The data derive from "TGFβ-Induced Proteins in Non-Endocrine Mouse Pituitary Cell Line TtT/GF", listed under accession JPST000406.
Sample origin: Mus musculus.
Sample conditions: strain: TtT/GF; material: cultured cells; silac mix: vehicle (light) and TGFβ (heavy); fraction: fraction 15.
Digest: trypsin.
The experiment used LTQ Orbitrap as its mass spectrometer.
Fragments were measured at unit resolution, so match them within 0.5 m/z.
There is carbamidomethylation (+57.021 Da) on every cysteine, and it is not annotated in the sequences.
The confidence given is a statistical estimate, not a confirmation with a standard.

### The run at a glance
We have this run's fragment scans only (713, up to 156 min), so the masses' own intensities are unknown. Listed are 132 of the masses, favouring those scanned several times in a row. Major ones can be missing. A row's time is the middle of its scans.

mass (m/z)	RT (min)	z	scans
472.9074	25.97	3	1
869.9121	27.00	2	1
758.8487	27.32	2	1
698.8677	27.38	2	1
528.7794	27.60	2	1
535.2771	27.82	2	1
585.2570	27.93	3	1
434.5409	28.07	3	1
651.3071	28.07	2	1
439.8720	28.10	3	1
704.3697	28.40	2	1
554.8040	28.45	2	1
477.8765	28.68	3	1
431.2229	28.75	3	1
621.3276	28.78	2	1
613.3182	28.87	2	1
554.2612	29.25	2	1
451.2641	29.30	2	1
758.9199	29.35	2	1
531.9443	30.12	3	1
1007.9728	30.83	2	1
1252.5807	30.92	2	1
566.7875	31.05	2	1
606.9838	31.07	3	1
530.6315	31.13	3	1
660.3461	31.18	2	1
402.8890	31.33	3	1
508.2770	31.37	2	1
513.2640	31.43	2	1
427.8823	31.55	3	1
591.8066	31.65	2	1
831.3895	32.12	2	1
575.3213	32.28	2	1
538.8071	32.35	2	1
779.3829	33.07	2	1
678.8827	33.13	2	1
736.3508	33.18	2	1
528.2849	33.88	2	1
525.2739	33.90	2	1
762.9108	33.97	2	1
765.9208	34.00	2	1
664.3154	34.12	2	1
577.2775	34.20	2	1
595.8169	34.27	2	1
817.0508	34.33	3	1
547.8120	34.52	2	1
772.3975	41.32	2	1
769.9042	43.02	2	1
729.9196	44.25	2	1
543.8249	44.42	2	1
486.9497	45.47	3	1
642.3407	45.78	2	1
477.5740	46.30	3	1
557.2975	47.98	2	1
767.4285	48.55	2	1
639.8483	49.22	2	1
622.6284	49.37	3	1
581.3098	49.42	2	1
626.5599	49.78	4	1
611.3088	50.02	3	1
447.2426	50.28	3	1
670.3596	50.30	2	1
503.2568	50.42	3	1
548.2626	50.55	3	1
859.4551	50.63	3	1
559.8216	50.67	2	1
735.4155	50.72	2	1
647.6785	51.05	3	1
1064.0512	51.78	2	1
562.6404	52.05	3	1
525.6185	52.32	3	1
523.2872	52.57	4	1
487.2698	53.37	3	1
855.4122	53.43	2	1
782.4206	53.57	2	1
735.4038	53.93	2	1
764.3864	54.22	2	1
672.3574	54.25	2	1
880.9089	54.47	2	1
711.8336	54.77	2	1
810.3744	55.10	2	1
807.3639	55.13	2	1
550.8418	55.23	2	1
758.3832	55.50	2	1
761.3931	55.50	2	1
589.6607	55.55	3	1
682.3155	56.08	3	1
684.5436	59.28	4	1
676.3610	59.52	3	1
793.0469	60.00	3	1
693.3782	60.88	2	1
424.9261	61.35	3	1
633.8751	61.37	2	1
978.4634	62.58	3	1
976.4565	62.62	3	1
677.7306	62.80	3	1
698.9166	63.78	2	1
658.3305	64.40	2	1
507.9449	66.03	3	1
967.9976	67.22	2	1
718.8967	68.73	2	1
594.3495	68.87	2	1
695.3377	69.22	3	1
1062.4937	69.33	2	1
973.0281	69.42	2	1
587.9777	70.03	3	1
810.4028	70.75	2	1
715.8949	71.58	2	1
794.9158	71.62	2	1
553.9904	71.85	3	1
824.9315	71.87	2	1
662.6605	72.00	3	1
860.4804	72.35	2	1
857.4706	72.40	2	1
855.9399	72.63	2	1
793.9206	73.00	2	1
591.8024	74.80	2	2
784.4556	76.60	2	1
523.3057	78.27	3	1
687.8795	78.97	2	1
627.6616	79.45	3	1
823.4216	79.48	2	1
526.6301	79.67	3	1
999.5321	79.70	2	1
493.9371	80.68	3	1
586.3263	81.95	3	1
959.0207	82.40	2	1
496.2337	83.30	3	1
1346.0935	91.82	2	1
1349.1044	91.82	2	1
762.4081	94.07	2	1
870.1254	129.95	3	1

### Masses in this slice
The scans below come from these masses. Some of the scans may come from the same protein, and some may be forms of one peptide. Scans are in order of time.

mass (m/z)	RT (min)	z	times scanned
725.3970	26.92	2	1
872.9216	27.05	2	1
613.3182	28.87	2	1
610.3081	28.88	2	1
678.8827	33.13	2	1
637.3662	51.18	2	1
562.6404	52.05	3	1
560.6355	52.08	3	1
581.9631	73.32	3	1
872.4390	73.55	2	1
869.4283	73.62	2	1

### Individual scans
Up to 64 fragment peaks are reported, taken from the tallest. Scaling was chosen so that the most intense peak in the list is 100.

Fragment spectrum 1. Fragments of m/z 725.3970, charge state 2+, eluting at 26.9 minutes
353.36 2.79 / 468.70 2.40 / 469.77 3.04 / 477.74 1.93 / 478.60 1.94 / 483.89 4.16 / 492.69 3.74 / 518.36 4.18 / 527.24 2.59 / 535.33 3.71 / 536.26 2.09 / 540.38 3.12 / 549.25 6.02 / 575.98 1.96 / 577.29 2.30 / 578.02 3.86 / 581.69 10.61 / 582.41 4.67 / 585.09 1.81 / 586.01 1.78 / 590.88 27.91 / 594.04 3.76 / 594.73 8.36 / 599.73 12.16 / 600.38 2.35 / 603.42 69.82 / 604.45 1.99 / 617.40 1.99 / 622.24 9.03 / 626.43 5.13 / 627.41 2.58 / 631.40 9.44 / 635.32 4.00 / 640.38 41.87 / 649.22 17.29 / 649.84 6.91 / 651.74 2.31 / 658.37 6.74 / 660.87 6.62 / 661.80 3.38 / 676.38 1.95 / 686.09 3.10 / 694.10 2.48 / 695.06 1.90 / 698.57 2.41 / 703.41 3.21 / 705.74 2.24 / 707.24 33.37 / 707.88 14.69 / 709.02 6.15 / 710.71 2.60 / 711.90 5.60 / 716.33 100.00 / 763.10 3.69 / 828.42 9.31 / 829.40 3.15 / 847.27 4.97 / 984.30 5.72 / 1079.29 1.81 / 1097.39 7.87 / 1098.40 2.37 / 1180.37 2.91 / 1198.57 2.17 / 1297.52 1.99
Top candidate: EDSQR[+6.0201]PGAHLTVK[+6.0201]
Estimated confidence: firm, 99%
Also possible: none in contention
From: Heterogeneous nuclear ribonucleoprotein A1 (Hnrnpa1, P49312)
Peak identities:
353.36 2.79 none / 468.70 2.40 none / 469.77 3.04 none / 477.74 1.93 none / 478.60 1.94 none / 483.89 4.16 none / 492.69 3.74 none / 518.36 4.18 none / 527.24 2.59 none / 535.33 3.71 none / 536.26 2.09 none / 540.38 3.12 none / 549.25 6.02 none / 575.98 1.96 none / 577.29 2.30 none / 578.02 3.86 none / 581.69 10.61 none / 582.41 4.67 none / 585.09 1.81 none / 586.01 1.78 none / 590.88 27.91 b11-H2O^2 / 594.04 3.76 none / 594.73 8.36 y11-H2O^2 or y11-NH3^2 / 599.73 12.16 b11^2 / 600.38 2.35 none / 603.42 69.82 y5 or y11^2 / 604.45 1.99 none / 617.40 1.99 none / 622.24 9.03 b5 / 626.43 5.13 none / 627.41 2.58 none / 631.40 9.44 none / 635.32 4.00 none / 640.38 41.87 b12-H2O^2 / 649.22 17.29 b12^2 / 649.84 6.91 none / 651.74 2.31 none / 658.37 6.74 none / 660.87 6.62 y12^2 / 661.80 3.38 none / 676.38 1.95 none / 686.09 3.10 none / 694.10 2.48 none / 695.06 1.90 none / 698.57 2.41 none / 703.41 3.21 none / 705.74 2.24 none / 707.24 33.37 none / 707.88 14.69 none / 709.02 6.15 none / 710.71 2.60 none / 711.90 5.60 none / 716.33 100.00 p-H2O^2 / 763.10 3.69 none / 828.42 9.31 y8 / 829.40 3.15 none / 847.27 4.97 b8 / 984.30 5.72 b9 / 1079.29 1.81 none / 1097.39 7.87 b10 / 1098.40 2.37 b10+i / 1180.37 2.91 b11-H2O / 1198.57 2.17 b11 / 1297.52 1.99 b12

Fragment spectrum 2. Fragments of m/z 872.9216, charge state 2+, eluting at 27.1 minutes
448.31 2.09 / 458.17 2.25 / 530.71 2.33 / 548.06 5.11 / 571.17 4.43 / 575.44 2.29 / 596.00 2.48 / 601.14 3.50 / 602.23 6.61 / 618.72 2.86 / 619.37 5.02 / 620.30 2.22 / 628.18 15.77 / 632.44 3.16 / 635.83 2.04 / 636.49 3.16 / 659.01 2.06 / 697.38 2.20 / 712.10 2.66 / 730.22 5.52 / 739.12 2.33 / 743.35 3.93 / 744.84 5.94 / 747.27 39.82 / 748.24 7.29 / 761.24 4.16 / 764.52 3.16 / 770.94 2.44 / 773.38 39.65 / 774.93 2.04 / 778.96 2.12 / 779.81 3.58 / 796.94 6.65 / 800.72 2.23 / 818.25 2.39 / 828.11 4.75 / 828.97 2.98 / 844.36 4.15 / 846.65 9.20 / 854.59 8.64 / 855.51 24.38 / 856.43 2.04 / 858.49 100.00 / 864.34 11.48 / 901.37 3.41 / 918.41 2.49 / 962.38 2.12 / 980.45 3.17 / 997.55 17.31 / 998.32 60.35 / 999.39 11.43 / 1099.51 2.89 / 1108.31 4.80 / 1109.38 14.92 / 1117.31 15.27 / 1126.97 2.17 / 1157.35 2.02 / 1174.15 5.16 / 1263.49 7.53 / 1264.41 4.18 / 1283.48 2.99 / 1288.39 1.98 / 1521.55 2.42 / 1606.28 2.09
Top candidate: AQGPQHQPGSEGPSYAK[+6.0201]
Estimated confidence: firm, 99%
Also possible: none in contention
From: Mitochondrial import inner membrane translocase subunit TIM50 (Timm50, Q9D880)
Peak identities:
448.31 2.09 none / 458.17 2.25 none / 530.71 2.33 none / 548.06 5.11 none / 571.17 4.43 y5 / 575.44 2.29 none / 596.00 2.48 none / 601.14 3.50 b6-H2O / 602.23 6.61 b6-NH3 / 618.72 2.86 none / 619.37 5.02 none / 620.30 2.22 none / 628.18 15.77 y6 / 632.44 3.16 none / 635.83 2.04 none / 636.49 3.16 none / 659.01 2.06 none / 697.38 2.20 none / 712.10 2.66 none / 730.22 5.52 b7-NH3 / 739.12 2.33 none / 743.35 3.93 none / 744.84 5.94 y14^2 / 747.27 39.82 b7 / 748.24 7.29 b7+i / 761.24 4.16 none / 764.52 3.16 none / 770.94 2.44 none / 773.38 39.65 y15^2 / 774.93 2.04 none / 778.96 2.12 none / 779.81 3.58 none / 796.94 6.65 none / 800.72 2.23 none / 818.25 2.39 none / 828.11 4.75 none / 828.97 2.98 none / 844.36 4.15 none / 846.65 9.20 none / 854.59 8.64 none / 855.51 24.38 none / 856.43 2.04 none / 858.49 100.00 none / 864.34 11.48 none / 901.37 3.41 none / 918.41 2.49 none / 962.38 2.12 none / 980.45 3.17 none / 997.55 17.31 none / 998.32 60.35 y10 / 999.39 11.43 y10+i / 1099.51 2.89 none / 1108.31 4.80 y11-H2O / 1109.38 14.92 y11-NH3 / 1117.31 15.27 b11 / 1126.97 2.17 none / 1157.35 2.02 b12-NH3 / 1174.15 5.16 none / 1263.49 7.53 y12 / 1264.41 4.18 y12+i / 1283.48 2.99 none / 1288.39 1.98 none / 1521.55 2.42 b15 / 1606.28 2.09 none

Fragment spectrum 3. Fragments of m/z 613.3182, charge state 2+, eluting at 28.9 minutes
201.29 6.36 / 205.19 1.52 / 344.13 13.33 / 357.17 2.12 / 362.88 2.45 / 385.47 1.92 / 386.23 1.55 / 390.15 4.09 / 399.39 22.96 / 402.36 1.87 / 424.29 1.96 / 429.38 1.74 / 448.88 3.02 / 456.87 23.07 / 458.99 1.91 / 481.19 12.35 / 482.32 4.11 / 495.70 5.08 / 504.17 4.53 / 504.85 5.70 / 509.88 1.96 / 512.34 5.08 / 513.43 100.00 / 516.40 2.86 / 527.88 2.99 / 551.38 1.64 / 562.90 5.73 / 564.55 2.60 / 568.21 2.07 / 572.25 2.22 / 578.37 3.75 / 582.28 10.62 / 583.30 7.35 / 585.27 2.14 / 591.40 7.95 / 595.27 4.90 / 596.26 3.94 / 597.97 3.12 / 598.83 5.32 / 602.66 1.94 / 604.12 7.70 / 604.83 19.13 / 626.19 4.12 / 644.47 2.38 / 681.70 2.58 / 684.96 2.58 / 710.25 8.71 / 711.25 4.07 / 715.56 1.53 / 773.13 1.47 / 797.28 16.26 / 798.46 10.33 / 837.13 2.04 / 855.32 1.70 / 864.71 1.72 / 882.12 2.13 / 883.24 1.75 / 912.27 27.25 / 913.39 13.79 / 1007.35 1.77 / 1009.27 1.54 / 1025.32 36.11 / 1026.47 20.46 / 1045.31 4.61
Top candidate: TVIDSQTHYR[+6.0201]
Estimated confidence: firm, 99%
Also possible: none in contention
From: Transmembrane emp24 domain-containing protein 3 (Tmed3, Q78IS1)
Peak identities:
201.29 6.36 none / 205.19 1.52 none / 344.13 13.33 y2 / 357.17 2.12 none / 362.88 2.45 none / 385.47 1.92 none / 386.23 1.55 none / 390.15 4.09 none / 399.39 22.96 y6^2 / 402.36 1.87 none / 424.29 1.96 none / 429.38 1.74 none / 448.88 3.02 none / 456.87 23.07 y7^2 / 458.99 1.91 none / 481.19 12.35 y3 / 482.32 4.11 y3+i / 495.70 5.08 none / 504.17 4.53 none / 504.85 5.70 none / 509.88 1.96 none / 512.34 5.08 none / 513.43 100.00 y8^2 / 516.40 2.86 none / 527.88 2.99 none / 551.38 1.64 none / 562.90 5.73 y9^2 / 564.55 2.60 none / 568.21 2.07 none / 572.25 2.22 none / 578.37 3.75 none / 582.28 10.62 y4 / 583.30 7.35 none / 585.27 2.14 none / 591.40 7.95 none / 595.27 4.90 none / 596.26 3.94 none / 597.97 3.12 none / 598.83 5.32 none / 602.66 1.94 none / 604.12 7.70 none / 604.83 19.13 none / 626.19 4.12 b6-H2O / 644.47 2.38 none / 681.70 2.58 none / 684.96 2.58 none / 710.25 8.71 y5 / 711.25 4.07 y5+i / 715.56 1.53 none / 773.13 1.47 none / 797.28 16.26 y6 / 798.46 10.33 y6+i / 837.13 2.04 none / 855.32 1.70 none / 864.71 1.72 none / 882.12 2.13 none / 883.24 1.75 none / 912.27 27.25 y7 / 913.39 13.79 y7+i / 1007.35 1.77 none / 1009.27 1.54 none / 1025.32 36.11 y8 / 1026.47 20.46 y8+i / 1045.31 4.61 b9

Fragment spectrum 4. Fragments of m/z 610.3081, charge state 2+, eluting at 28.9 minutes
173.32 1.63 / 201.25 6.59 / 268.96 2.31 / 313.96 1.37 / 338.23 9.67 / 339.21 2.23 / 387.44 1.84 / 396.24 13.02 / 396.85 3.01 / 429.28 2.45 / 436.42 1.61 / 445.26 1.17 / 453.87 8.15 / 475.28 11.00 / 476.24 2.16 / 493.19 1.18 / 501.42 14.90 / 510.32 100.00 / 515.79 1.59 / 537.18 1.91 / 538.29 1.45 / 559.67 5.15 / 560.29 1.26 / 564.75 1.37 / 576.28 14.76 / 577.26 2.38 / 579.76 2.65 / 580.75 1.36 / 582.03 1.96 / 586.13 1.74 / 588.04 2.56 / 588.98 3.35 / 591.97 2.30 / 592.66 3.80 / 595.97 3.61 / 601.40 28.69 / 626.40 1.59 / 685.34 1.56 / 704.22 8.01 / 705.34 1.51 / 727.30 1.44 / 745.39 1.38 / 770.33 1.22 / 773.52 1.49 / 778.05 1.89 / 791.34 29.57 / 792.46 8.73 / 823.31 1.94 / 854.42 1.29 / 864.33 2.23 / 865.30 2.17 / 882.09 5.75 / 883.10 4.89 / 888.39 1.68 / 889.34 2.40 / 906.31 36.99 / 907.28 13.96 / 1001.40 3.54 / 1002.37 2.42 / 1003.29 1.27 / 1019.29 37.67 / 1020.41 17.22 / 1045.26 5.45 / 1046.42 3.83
Relative to scan 3, the neutral mass is about 6.02 Da lighter. Shared peaks include scan 3's b9. Moved by the same mass: scan 3's y2 to 338.23, y3 to 475.28, y4 to 576.28, y5 to 704.22, y6 to 791.34.
Top candidate: TVIDSQTHYR
Estimated confidence: firm, 99%
Also possible: none in contention
From: Transmembrane emp24 domain-containing protein 3 (Tmed3, Q78IS1)
Peak identities:
173.32 1.63 none / 201.25 6.59 b2 / 268.96 2.31 none / 313.96 1.37 none / 338.23 9.67 y2 / 339.21 2.23 none / 387.44 1.84 none / 396.24 13.02 y6^2 / 396.85 3.01 none / 429.28 2.45 b4 / 436.42 1.61 none / 445.26 1.17 none / 453.87 8.15 y7^2 / 475.28 11.00 y3 / 476.24 2.16 y3+i / 493.19 1.18 none / 501.42 14.90 y8-H2O^2 / 510.32 100.00 y8^2 / 515.79 1.59 none / 537.18 1.91 none / 538.29 1.45 none / 559.67 5.15 y9^2 / 560.29 1.26 none / 564.75 1.37 none / 576.28 14.76 y4 / 577.26 2.38 y4+i / 579.76 2.65 none / 580.75 1.36 none / 582.03 1.96 none / 586.13 1.74 none / 588.04 2.56 none / 588.98 3.35 none / 591.97 2.30 none / 592.66 3.80 none / 595.97 3.61 none / 601.40 28.69 p-H2O^2 / 626.40 1.59 none / 685.34 1.56 none / 704.22 8.01 y5 / 705.34 1.51 y5+i / 727.30 1.44 none / 745.39 1.38 none / 770.33 1.22 none / 773.52 1.49 none / 778.05 1.89 none / 791.34 29.57 y6 / 792.46 8.73 y6+i / 823.31 1.94 none / 854.42 1.29 none / 864.33 2.23 b8-H2O / 865.30 2.17 none / 882.09 5.75 none / 883.10 4.89 none / 888.39 1.68 none / 889.34 2.40 y7-NH3 / 906.31 36.99 y7 / 907.28 13.96 y7+i / 1001.40 3.54 y8-H2O / 1002.37 2.42 none / 1003.29 1.27 none / 1019.29 37.67 y8 / 1020.41 17.22 y8+i / 1045.26 5.45 b9 / 1046.42 3.83 b9+i

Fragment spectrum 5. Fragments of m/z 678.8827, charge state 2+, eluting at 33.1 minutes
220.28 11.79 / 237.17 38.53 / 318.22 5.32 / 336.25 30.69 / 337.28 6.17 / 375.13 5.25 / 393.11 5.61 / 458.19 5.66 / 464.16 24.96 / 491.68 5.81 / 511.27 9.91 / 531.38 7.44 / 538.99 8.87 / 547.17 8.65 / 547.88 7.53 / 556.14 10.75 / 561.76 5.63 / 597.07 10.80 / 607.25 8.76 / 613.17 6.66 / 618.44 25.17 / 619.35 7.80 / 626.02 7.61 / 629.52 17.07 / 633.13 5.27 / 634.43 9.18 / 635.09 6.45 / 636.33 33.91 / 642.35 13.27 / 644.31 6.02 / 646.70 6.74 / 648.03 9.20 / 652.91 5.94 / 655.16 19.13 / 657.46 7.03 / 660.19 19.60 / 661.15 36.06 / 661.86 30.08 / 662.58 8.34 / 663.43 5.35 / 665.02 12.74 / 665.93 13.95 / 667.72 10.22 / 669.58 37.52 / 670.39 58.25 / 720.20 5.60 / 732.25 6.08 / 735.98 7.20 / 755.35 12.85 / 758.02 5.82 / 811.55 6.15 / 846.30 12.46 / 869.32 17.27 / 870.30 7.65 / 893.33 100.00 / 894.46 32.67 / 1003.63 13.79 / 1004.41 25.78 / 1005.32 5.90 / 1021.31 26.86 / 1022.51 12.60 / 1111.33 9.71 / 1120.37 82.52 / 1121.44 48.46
Top candidate: VHVQPAVDTSGIK[+6.0201]
Estimated confidence: firm, 99%
Also possible: none in contention
From: Filamin-C (Flnc, Q8VHX6)
Peak identities:
220.28 11.79 none / 237.17 38.53 b2 / 318.22 5.32 b3-H2O / 336.25 30.69 b3 / 337.28 6.17 none / 375.13 5.25 none / 393.11 5.61 y4-NH3 / 458.19 5.66 none / 464.16 24.96 b4 / 491.68 5.81 none / 511.27 9.91 y5 / 531.38 7.44 none / 538.99 8.87 none / 547.17 8.65 none / 547.88 7.53 none / 556.14 10.75 none / 561.76 5.63 none / 597.07 10.80 none / 607.25 8.76 none / 613.17 6.66 none / 618.44 25.17 none / 619.35 7.80 none / 626.02 7.61 none / 629.52 17.07 y12^2 / 633.13 5.27 none / 634.43 9.18 none / 635.09 6.45 none / 636.33 33.91 none / 642.35 13.27 none / 644.31 6.02 none / 646.70 6.74 none / 648.03 9.20 none / 652.91 5.94 none / 655.16 19.13 none / 657.46 7.03 none / 660.19 19.60 none / 661.15 36.06 none / 661.86 30.08 none / 662.58 8.34 none / 663.43 5.35 none / 665.02 12.74 none / 665.93 13.95 none / 667.72 10.22 none / 669.58 37.52 p-H2O^2 / 670.39 58.25 none / 720.20 5.60 none / 732.25 6.08 none / 735.98 7.20 none / 755.35 12.85 none / 758.02 5.82 none / 811.55 6.15 none / 846.30 12.46 b8 / 869.32 17.27 none / 870.30 7.65 none / 893.33 100.00 y9 / 894.46 32.67 y9+i / 1003.63 13.79 none / 1004.41 25.78 y10-NH3 / 1005.32 5.90 y10-NH3+i / 1021.31 26.86 y10 / 1022.51 12.60 y10+i / 1111.33 9.71 none / 1120.37 82.52 y11 / 1121.44 48.46 y11+i

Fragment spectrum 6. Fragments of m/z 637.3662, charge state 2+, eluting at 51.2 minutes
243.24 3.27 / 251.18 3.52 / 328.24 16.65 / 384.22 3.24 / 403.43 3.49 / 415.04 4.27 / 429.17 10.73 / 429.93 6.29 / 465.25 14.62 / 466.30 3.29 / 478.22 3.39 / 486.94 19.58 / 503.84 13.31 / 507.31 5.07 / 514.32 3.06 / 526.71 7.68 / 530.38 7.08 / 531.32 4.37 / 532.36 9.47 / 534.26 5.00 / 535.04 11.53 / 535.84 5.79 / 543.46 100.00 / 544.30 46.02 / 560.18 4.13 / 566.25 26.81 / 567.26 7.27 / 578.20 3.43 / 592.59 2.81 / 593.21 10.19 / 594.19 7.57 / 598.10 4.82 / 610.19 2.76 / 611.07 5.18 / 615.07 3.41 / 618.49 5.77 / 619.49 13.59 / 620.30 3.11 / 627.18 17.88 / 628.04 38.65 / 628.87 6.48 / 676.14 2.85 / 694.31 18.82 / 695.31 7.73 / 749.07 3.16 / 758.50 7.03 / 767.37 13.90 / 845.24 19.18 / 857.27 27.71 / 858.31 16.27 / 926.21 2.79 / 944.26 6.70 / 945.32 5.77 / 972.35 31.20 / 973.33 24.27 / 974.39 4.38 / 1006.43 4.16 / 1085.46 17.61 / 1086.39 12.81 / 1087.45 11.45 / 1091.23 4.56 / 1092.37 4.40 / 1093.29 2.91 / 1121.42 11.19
Top candidate: SVNQSLLELHK[+6.0201]
Estimated confidence: firm, 99%
Also possible: none in contention
From: Ferritin heavy chain (Fth1, P09528)
Peak identities:
243.24 3.27 none / 251.18 3.52 none / 328.24 16.65 none / 384.22 3.24 none / 403.43 3.49 none / 415.04 4.27 none / 429.17 10.73 b4 / 429.93 6.29 none / 465.25 14.62 none / 466.30 3.29 none / 478.22 3.39 none / 486.94 19.58 none / 503.84 13.31 none / 507.31 5.07 none / 514.32 3.06 none / 526.71 7.68 none / 530.38 7.08 none / 531.32 4.37 none / 532.36 9.47 y4 / 534.26 5.00 none / 535.04 11.53 none / 535.84 5.79 none / 543.46 100.00 none / 544.30 46.02 none / 560.18 4.13 none / 566.25 26.81 none / 567.26 7.27 none / 578.20 3.43 none / 592.59 2.81 none / 593.21 10.19 none / 594.19 7.57 none / 598.10 4.82 none / 610.19 2.76 none / 611.07 5.18 b6-H2O / 615.07 3.41 none / 618.49 5.77 none / 619.49 13.59 none / 620.30 3.11 none / 627.18 17.88 y5-H2O / 628.04 38.65 p-H2O^2 / 628.87 6.48 none / 676.14 2.85 none / 694.31 18.82 none / 695.31 7.73 none / 749.07 3.16 none / 758.50 7.03 y6 / 767.37 13.90 none / 845.24 19.18 y7 / 857.27 27.71 none / 858.31 16.27 none / 926.21 2.79 none / 944.26 6.70 none / 945.32 5.77 none / 972.35 31.20 none / 973.33 24.27 none / 974.39 4.38 none / 1006.43 4.16 none / 1085.46 17.61 none / 1086.39 12.81 none / 1087.45 11.45 none / 1091.23 4.56 none / 1092.37 4.40 none / 1093.29 2.91 none / 1121.42 11.19 b10

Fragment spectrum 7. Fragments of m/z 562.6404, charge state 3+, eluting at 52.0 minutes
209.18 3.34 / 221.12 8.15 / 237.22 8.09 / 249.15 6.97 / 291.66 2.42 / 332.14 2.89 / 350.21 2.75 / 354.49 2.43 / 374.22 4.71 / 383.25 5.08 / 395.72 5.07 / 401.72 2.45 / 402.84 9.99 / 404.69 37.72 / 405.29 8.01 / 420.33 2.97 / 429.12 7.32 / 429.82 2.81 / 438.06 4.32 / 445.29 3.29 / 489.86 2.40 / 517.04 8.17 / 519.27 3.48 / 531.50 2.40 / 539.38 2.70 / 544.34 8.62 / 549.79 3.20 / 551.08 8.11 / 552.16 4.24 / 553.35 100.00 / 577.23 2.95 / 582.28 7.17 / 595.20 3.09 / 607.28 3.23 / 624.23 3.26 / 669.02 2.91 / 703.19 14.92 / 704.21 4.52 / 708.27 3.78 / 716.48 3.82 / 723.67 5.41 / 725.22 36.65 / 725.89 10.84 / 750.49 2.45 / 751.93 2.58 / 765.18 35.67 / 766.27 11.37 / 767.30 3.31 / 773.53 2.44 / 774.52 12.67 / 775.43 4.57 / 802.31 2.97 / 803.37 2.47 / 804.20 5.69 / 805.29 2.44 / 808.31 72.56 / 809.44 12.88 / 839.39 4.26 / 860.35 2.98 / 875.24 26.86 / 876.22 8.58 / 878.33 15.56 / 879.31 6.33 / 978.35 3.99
Top candidate: HVLSGTLGIPEHTYR[+6.0201]
Estimated confidence: firm, 99%
Also possible: none in contention
From: Thy-1 membrane glycoprotein (Thy1, P01831)
Peak identities:
209.18 3.34 none / 221.12 8.15 none / 237.22 8.09 b2 / 249.15 6.97 none / 291.66 2.42 none / 332.14 2.89 b3-H2O / 350.21 2.75 b3 / 354.49 2.43 none / 374.22 4.71 none / 383.25 5.08 b8^2 / 395.72 5.07 none / 401.72 2.45 none / 402.84 9.99 none / 404.69 37.72 y6^2 / 405.29 8.01 none / 420.33 2.97 none / 429.12 7.32 none / 429.82 2.81 none / 438.06 4.32 none / 445.29 3.29 y3 / 489.86 2.40 y8^2 / 517.04 8.17 y14^3 / 519.27 3.48 none / 531.50 2.40 none / 539.38 2.70 none / 544.34 8.62 none / 549.79 3.20 none / 551.08 8.11 none / 552.16 4.24 none / 553.35 100.00 none / 577.23 2.95 b6-H2O / 582.28 7.17 y4 / 595.20 3.09 b6 / 607.28 3.23 none / 624.23 3.26 none / 669.02 2.91 y12^2 / 703.19 14.92 none / 704.21 4.52 none / 708.27 3.78 b7 / 716.48 3.82 none / 723.67 5.41 none / 725.22 36.65 y13^2 / 725.89 10.84 none / 750.49 2.45 none / 751.93 2.58 none / 765.18 35.67 b8 / 766.27 11.37 b8+i / 767.30 3.31 none / 773.53 2.44 none / 774.52 12.67 none / 775.43 4.57 none / 802.31 2.97 none / 803.37 2.47 none / 804.20 5.69 none / 805.29 2.44 none / 808.31 72.56 y6 / 809.44 12.88 y6+i / 839.39 4.26 none / 860.35 2.98 none / 875.24 26.86 none / 876.22 8.58 none / 878.33 15.56 b9 / 879.31 6.33 b9+i / 978.35 3.99 y8

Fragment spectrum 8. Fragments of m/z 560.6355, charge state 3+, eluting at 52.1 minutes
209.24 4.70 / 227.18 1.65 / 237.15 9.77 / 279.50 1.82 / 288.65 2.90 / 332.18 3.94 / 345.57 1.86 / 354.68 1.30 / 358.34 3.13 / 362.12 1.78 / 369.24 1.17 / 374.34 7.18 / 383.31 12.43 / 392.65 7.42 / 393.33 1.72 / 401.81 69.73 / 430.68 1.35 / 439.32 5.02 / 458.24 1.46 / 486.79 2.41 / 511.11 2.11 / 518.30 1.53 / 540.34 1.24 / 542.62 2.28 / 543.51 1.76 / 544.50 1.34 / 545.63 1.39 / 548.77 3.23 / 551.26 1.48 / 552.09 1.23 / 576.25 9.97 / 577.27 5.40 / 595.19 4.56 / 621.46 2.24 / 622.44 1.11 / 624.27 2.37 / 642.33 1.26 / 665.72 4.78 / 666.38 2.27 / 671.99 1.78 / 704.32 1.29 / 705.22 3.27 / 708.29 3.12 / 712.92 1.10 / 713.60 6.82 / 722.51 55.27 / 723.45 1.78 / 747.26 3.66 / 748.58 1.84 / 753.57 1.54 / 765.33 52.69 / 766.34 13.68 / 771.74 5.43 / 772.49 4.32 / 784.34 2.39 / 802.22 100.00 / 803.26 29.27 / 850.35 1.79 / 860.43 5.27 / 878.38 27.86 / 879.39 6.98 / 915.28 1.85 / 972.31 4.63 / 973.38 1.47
Against scan 7, the neutral mass is about 6.01 Da lighter. Recurring here: that scan's b2, b6, b7, b8, b8^2 and b9. Moved by the same mass, divided by the ion's charge: that scan's y3 to 439.32, y4 to 576.25, y6 to 802.22, y6^2 to 401.81, y8 to 972.31.
Top candidate: HVLSGTLGIPEHTYR
Estimated confidence: firm, 99%
Also possible: none in contention
From: Thy-1 membrane glycoprotein (Thy1, P01831)
Peak identities:
209.24 4.70 none / 227.18 1.65 none / 237.15 9.77 b2 / 279.50 1.82 none / 288.65 2.90 y4^2 / 332.18 3.94 b3-H2O / 345.57 1.86 none / 354.68 1.30 none / 358.34 3.13 none / 362.12 1.78 none / 369.24 1.17 none / 374.34 7.18 none / 383.31 12.43 b8^2 / 392.65 7.42 none / 393.33 1.72 none / 401.81 69.73 y6^2 / 430.68 1.35 none / 439.32 5.02 y3 / 458.24 1.46 none / 486.79 2.41 y8^2 / 511.11 2.11 none / 518.30 1.53 none / 540.34 1.24 none / 542.62 2.28 none / 543.51 1.76 none / 544.50 1.34 none / 545.63 1.39 none / 548.77 3.23 none / 551.26 1.48 none / 552.09 1.23 none / 576.25 9.97 y4 / 577.27 5.40 none / 595.19 4.56 b6 / 621.46 2.24 b12^2 / 622.44 1.11 none / 624.27 2.37 none / 642.33 1.26 none / 665.72 4.78 y12^2 / 666.38 2.27 none / 671.99 1.78 none / 704.32 1.29 none / 705.22 3.27 y5 / 708.29 3.12 b7 / 712.92 1.10 none / 713.60 6.82 none / 722.51 55.27 y13^2 / 723.45 1.78 none / 747.26 3.66 none / 748.58 1.84 none / 753.57 1.54 none / 765.33 52.69 b8 / 766.34 13.68 b8+i / 771.74 5.43 y14^2 / 772.49 4.32 none / 784.34 2.39 y6-H2O / 802.22 100.00 y6 / 803.26 29.27 y6+i / 850.35 1.79 none / 860.43 5.27 b9-H2O / 878.38 27.86 b9 / 879.39 6.98 b9+i / 915.28 1.85 none / 972.31 4.63 y8 / 973.38 1.47 y8+i

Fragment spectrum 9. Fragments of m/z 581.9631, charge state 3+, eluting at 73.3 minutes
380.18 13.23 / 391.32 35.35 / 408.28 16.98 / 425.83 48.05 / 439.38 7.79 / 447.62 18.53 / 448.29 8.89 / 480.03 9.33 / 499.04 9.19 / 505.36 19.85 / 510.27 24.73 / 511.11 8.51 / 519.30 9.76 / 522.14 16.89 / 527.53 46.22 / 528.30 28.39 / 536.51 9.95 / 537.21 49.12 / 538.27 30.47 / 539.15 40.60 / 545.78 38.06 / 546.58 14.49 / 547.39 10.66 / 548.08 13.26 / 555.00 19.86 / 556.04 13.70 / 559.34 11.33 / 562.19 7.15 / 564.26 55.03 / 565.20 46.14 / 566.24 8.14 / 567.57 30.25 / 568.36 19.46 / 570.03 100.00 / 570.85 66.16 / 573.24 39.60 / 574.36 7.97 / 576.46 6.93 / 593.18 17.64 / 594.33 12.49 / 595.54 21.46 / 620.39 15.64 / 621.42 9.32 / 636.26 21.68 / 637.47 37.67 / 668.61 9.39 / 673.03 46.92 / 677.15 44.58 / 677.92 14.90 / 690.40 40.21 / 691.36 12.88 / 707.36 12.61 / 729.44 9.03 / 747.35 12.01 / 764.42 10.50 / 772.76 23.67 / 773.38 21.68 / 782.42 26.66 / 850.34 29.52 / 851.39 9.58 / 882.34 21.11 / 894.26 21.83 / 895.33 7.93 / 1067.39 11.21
Top candidate: DHINLPGFCGQNPLR[+6.0201]
Estimated confidence: firm, 99%
Also possible: none in contention
From: Purine nucleoside phosphorylase (Pnp, P23492)
Peak identities:
380.18 13.23 none / 391.32 35.35 y3 / 408.28 16.98 none / 425.83 48.05 y7^2 / 439.38 7.79 none / 447.62 18.53 none / 448.29 8.89 none / 480.03 9.33 none / 499.04 9.19 none / 505.36 19.85 y4 / 510.27 24.73 none / 511.11 8.51 none / 519.30 9.76 none / 522.14 16.89 none / 527.53 46.22 y9^2 or b9^2 / 528.30 28.39 none / 536.51 9.95 none / 537.21 49.12 none / 538.27 30.47 none / 539.15 40.60 none / 545.78 38.06 none / 546.58 14.49 none / 547.39 10.66 none / 548.08 13.26 none / 555.00 19.86 none / 556.04 13.70 none / 559.34 11.33 none / 562.19 7.15 none / 564.26 55.03 none / 565.20 46.14 none / 566.24 8.14 none / 567.57 30.25 none / 568.36 19.46 none / 570.03 100.00 none / 570.85 66.16 none / 573.24 39.60 none / 574.36 7.97 none / 576.46 6.93 y10^2 / 593.18 17.64 none / 594.33 12.49 none / 595.54 21.46 none / 620.39 15.64 b11^2 / 621.42 9.32 none / 636.26 21.68 none / 637.47 37.67 none / 668.61 9.39 none / 673.03 46.92 none / 677.15 44.58 b12^2 / 677.92 14.90 none / 690.40 40.21 y6 or b6 / 691.36 12.88 none / 707.36 12.61 none / 729.44 9.03 none / 747.35 12.01 b7 / 764.42 10.50 none / 772.76 23.67 none / 773.38 21.68 b14-H2O^2 / 782.42 26.66 b14^2 / 850.34 29.52 y7 / 851.39 9.58 y7+i / 882.34 21.11 none / 894.26 21.83 none / 895.33 7.93 none / 1067.39 11.21 none

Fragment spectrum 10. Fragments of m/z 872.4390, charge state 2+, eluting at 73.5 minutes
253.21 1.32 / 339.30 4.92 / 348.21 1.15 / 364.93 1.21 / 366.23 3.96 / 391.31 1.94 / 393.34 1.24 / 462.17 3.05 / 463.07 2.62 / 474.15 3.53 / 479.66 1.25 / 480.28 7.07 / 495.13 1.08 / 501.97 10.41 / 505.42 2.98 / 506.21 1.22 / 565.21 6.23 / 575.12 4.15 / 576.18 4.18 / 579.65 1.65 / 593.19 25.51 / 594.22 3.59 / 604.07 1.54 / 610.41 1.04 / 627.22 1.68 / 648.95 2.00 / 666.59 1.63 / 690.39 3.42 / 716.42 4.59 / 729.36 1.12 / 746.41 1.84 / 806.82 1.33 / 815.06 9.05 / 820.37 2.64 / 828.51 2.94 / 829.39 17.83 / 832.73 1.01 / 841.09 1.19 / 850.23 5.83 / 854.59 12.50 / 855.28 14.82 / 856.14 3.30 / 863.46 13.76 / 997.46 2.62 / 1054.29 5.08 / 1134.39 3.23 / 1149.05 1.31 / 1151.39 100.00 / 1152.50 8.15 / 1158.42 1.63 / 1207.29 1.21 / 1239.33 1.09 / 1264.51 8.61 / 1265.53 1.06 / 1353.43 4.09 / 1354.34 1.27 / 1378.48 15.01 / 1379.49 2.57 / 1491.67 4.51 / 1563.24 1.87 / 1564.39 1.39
Top candidate: DHINLPGFCGQNPLR[+6.0201]
Estimated confidence: firm, 99%
Also possible: none in contention
From: Purine nucleoside phosphorylase (Pnp, P23492)
Peak identities:
253.21 1.32 none / 339.30 4.92 none / 348.21 1.15 none / 364.93 1.21 none / 366.23 3.96 b3 / 391.31 1.94 none / 393.34 1.24 none / 462.17 3.05 b4-H2O / 463.07 2.62 none / 474.15 3.53 none / 479.66 1.25 none / 480.28 7.07 b4 / 495.13 1.08 none / 501.97 10.41 none / 505.42 2.98 y4 / 506.21 1.22 none / 565.21 6.23 a5 / 575.12 4.15 b5-H2O / 576.18 4.18 none / 579.65 1.65 none / 593.19 25.51 b5 / 594.22 3.59 b5+i / 604.07 1.54 none / 610.41 1.04 none / 627.22 1.68 none / 648.95 2.00 none / 666.59 1.63 none / 690.39 3.42 none / 716.42 4.59 none / 729.36 1.12 none / 746.41 1.84 none / 806.82 1.33 none / 815.06 9.05 y14^2 / 820.37 2.64 none / 828.51 2.94 none / 829.39 17.83 none / 832.73 1.01 none / 841.09 1.19 none / 850.23 5.83 y7 / 854.59 12.50 none / 855.28 14.82 none / 856.14 3.30 none / 863.46 13.76 p-H2O^2 / 997.46 2.62 y8 / 1054.29 5.08 none / 1134.39 3.23 y10-NH3 / 1149.05 1.31 none / 1151.39 100.00 y10 / 1152.50 8.15 y10+i / 1158.42 1.63 none / 1207.29 1.21 none / 1239.33 1.09 none / 1264.51 8.61 y11 / 1265.53 1.06 y11+i / 1353.43 4.09 b12 / 1354.34 1.27 b12+i / 1378.48 15.01 y12 / 1379.49 2.57 y12+i / 1491.67 4.51 y13 / 1563.24 1.87 none / 1564.39 1.39 none

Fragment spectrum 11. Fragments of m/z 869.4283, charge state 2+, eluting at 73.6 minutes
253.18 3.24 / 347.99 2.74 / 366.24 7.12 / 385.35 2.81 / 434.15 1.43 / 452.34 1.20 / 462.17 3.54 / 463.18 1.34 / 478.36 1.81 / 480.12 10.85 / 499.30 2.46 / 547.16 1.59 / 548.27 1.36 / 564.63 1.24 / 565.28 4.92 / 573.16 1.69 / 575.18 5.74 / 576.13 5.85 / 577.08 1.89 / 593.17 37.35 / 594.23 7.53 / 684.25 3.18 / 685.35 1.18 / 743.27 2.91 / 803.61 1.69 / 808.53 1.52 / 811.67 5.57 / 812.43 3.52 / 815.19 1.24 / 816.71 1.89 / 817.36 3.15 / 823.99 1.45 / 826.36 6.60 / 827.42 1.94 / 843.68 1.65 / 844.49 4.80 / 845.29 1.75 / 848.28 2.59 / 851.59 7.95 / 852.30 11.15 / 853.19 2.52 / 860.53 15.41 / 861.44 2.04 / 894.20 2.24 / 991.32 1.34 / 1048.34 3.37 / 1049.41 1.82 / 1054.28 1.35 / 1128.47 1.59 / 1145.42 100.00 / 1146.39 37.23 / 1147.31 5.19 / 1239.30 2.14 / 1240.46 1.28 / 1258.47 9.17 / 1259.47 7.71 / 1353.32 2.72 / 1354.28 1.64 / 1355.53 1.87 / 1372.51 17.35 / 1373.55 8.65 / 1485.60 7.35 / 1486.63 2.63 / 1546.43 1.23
Against scan 10, this peptide measures about 6.02 Da lighter. The peaks in common include that scan's b3, b4 and b5. Moved by the same mass: that scan's y4 to 499.30, y10 to 1145.42, y11 to 1258.47, y12 to 1372.51, y13 to 1485.60.
Top candidate: DHINLPGFCGQNPLR
Estimated confidence: firm, 99%
Also possible: none in contention
From: Purine nucleoside phosphorylase (Pnp, P23492)
Peak identities:
253.18 3.24 none / 347.99 2.74 b3-H2O / 366.24 7.12 b3 / 385.35 2.81 none / 434.15 1.43 none / 452.34 1.20 none / 462.17 3.54 b4-H2O / 463.18 1.34 none / 478.36 1.81 none / 480.12 10.85 b4 / 499.30 2.46 y4 / 547.16 1.59 none / 548.27 1.36 none / 564.63 1.24 none / 565.28 4.92 a5 / 573.16 1.69 none / 575.18 5.74 b5-H2O / 576.13 5.85 b5-NH3 / 577.08 1.89 b5-NH3+i / 593.17 37.35 b5 / 594.23 7.53 b5+i / 684.25 3.18 y6 / 685.35 1.18 y6+i / 743.27 2.91 y13^2 / 803.61 1.69 none / 808.53 1.52 none / 811.67 5.57 none / 812.43 3.52 none / 815.19 1.24 none / 816.71 1.89 none / 817.36 3.15 none / 823.99 1.45 none / 826.36 6.60 y7-H2O / 827.42 1.94 y7-H2O+i / 843.68 1.65 none / 844.49 4.80 none / 845.29 1.75 none / 848.28 2.59 none / 851.59 7.95 none / 852.30 11.15 none / 853.19 2.52 none / 860.53 15.41 p-H2O^2 / 861.44 2.04 none / 894.20 2.24 b8 / 991.32 1.34 none / 1048.34 3.37 y9 / 1049.41 1.82 y9+i / 1054.28 1.35 none / 1128.47 1.59 none / 1145.42 100.00 y10 / 1146.39 37.23 y10+i / 1147.31 5.19 none / 1239.30 2.14 b11 / 1240.46 1.28 none / 1258.47 9.17 y11 / 1259.47 7.71 y11+i / 1353.32 2.72 none / 1354.28 1.64 none / 1355.53 1.87 none / 1372.51 17.35 y12 / 1373.55 8.65 y12+i / 1485.60 7.35 y13 / 1486.63 2.63 y13+i / 1546.43 1.23 none

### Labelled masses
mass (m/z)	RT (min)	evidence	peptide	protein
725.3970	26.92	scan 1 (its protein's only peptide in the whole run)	EDSQR[+6.0201]PGAHLTVK[+6.0201]	Hnrnpa1 (rests on one peptide)
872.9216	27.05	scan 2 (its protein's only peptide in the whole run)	AQGPQHQPGSEGPSYAK[+6.0201]	Timm50 (rests on one peptide)
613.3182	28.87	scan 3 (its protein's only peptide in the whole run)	TVIDSQTHYR[+6.0201]	Tmed3 (rests on one peptide)
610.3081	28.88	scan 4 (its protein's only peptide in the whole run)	TVIDSQTHYR	Tmed3 (rests on one peptide)
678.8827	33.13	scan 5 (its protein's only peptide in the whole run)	VHVQPAVDTSGIK[+6.0201]	Flnc (rests on one peptide)
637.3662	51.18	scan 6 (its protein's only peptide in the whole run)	SVNQSLLELHK[+6.0201]	Fth1 (rests on one peptide)
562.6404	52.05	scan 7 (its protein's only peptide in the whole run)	HVLSGTLGIPEHTYR[+6.0201]	Thy1 (rests on one peptide)
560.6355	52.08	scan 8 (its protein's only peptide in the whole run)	HVLSGTLGIPEHTYR	Thy1 (rests on one peptide)
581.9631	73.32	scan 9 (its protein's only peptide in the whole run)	DHINLPGFCGQNPLR[+6.0201]	Pnp (rests on one peptide)
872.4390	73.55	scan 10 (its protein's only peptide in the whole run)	DHINLPGFCGQNPLR[+6.0201]	Pnp (rests on one peptide)
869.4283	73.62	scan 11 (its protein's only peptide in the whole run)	DHINLPGFCGQNPLR	Pnp (rests on one peptide)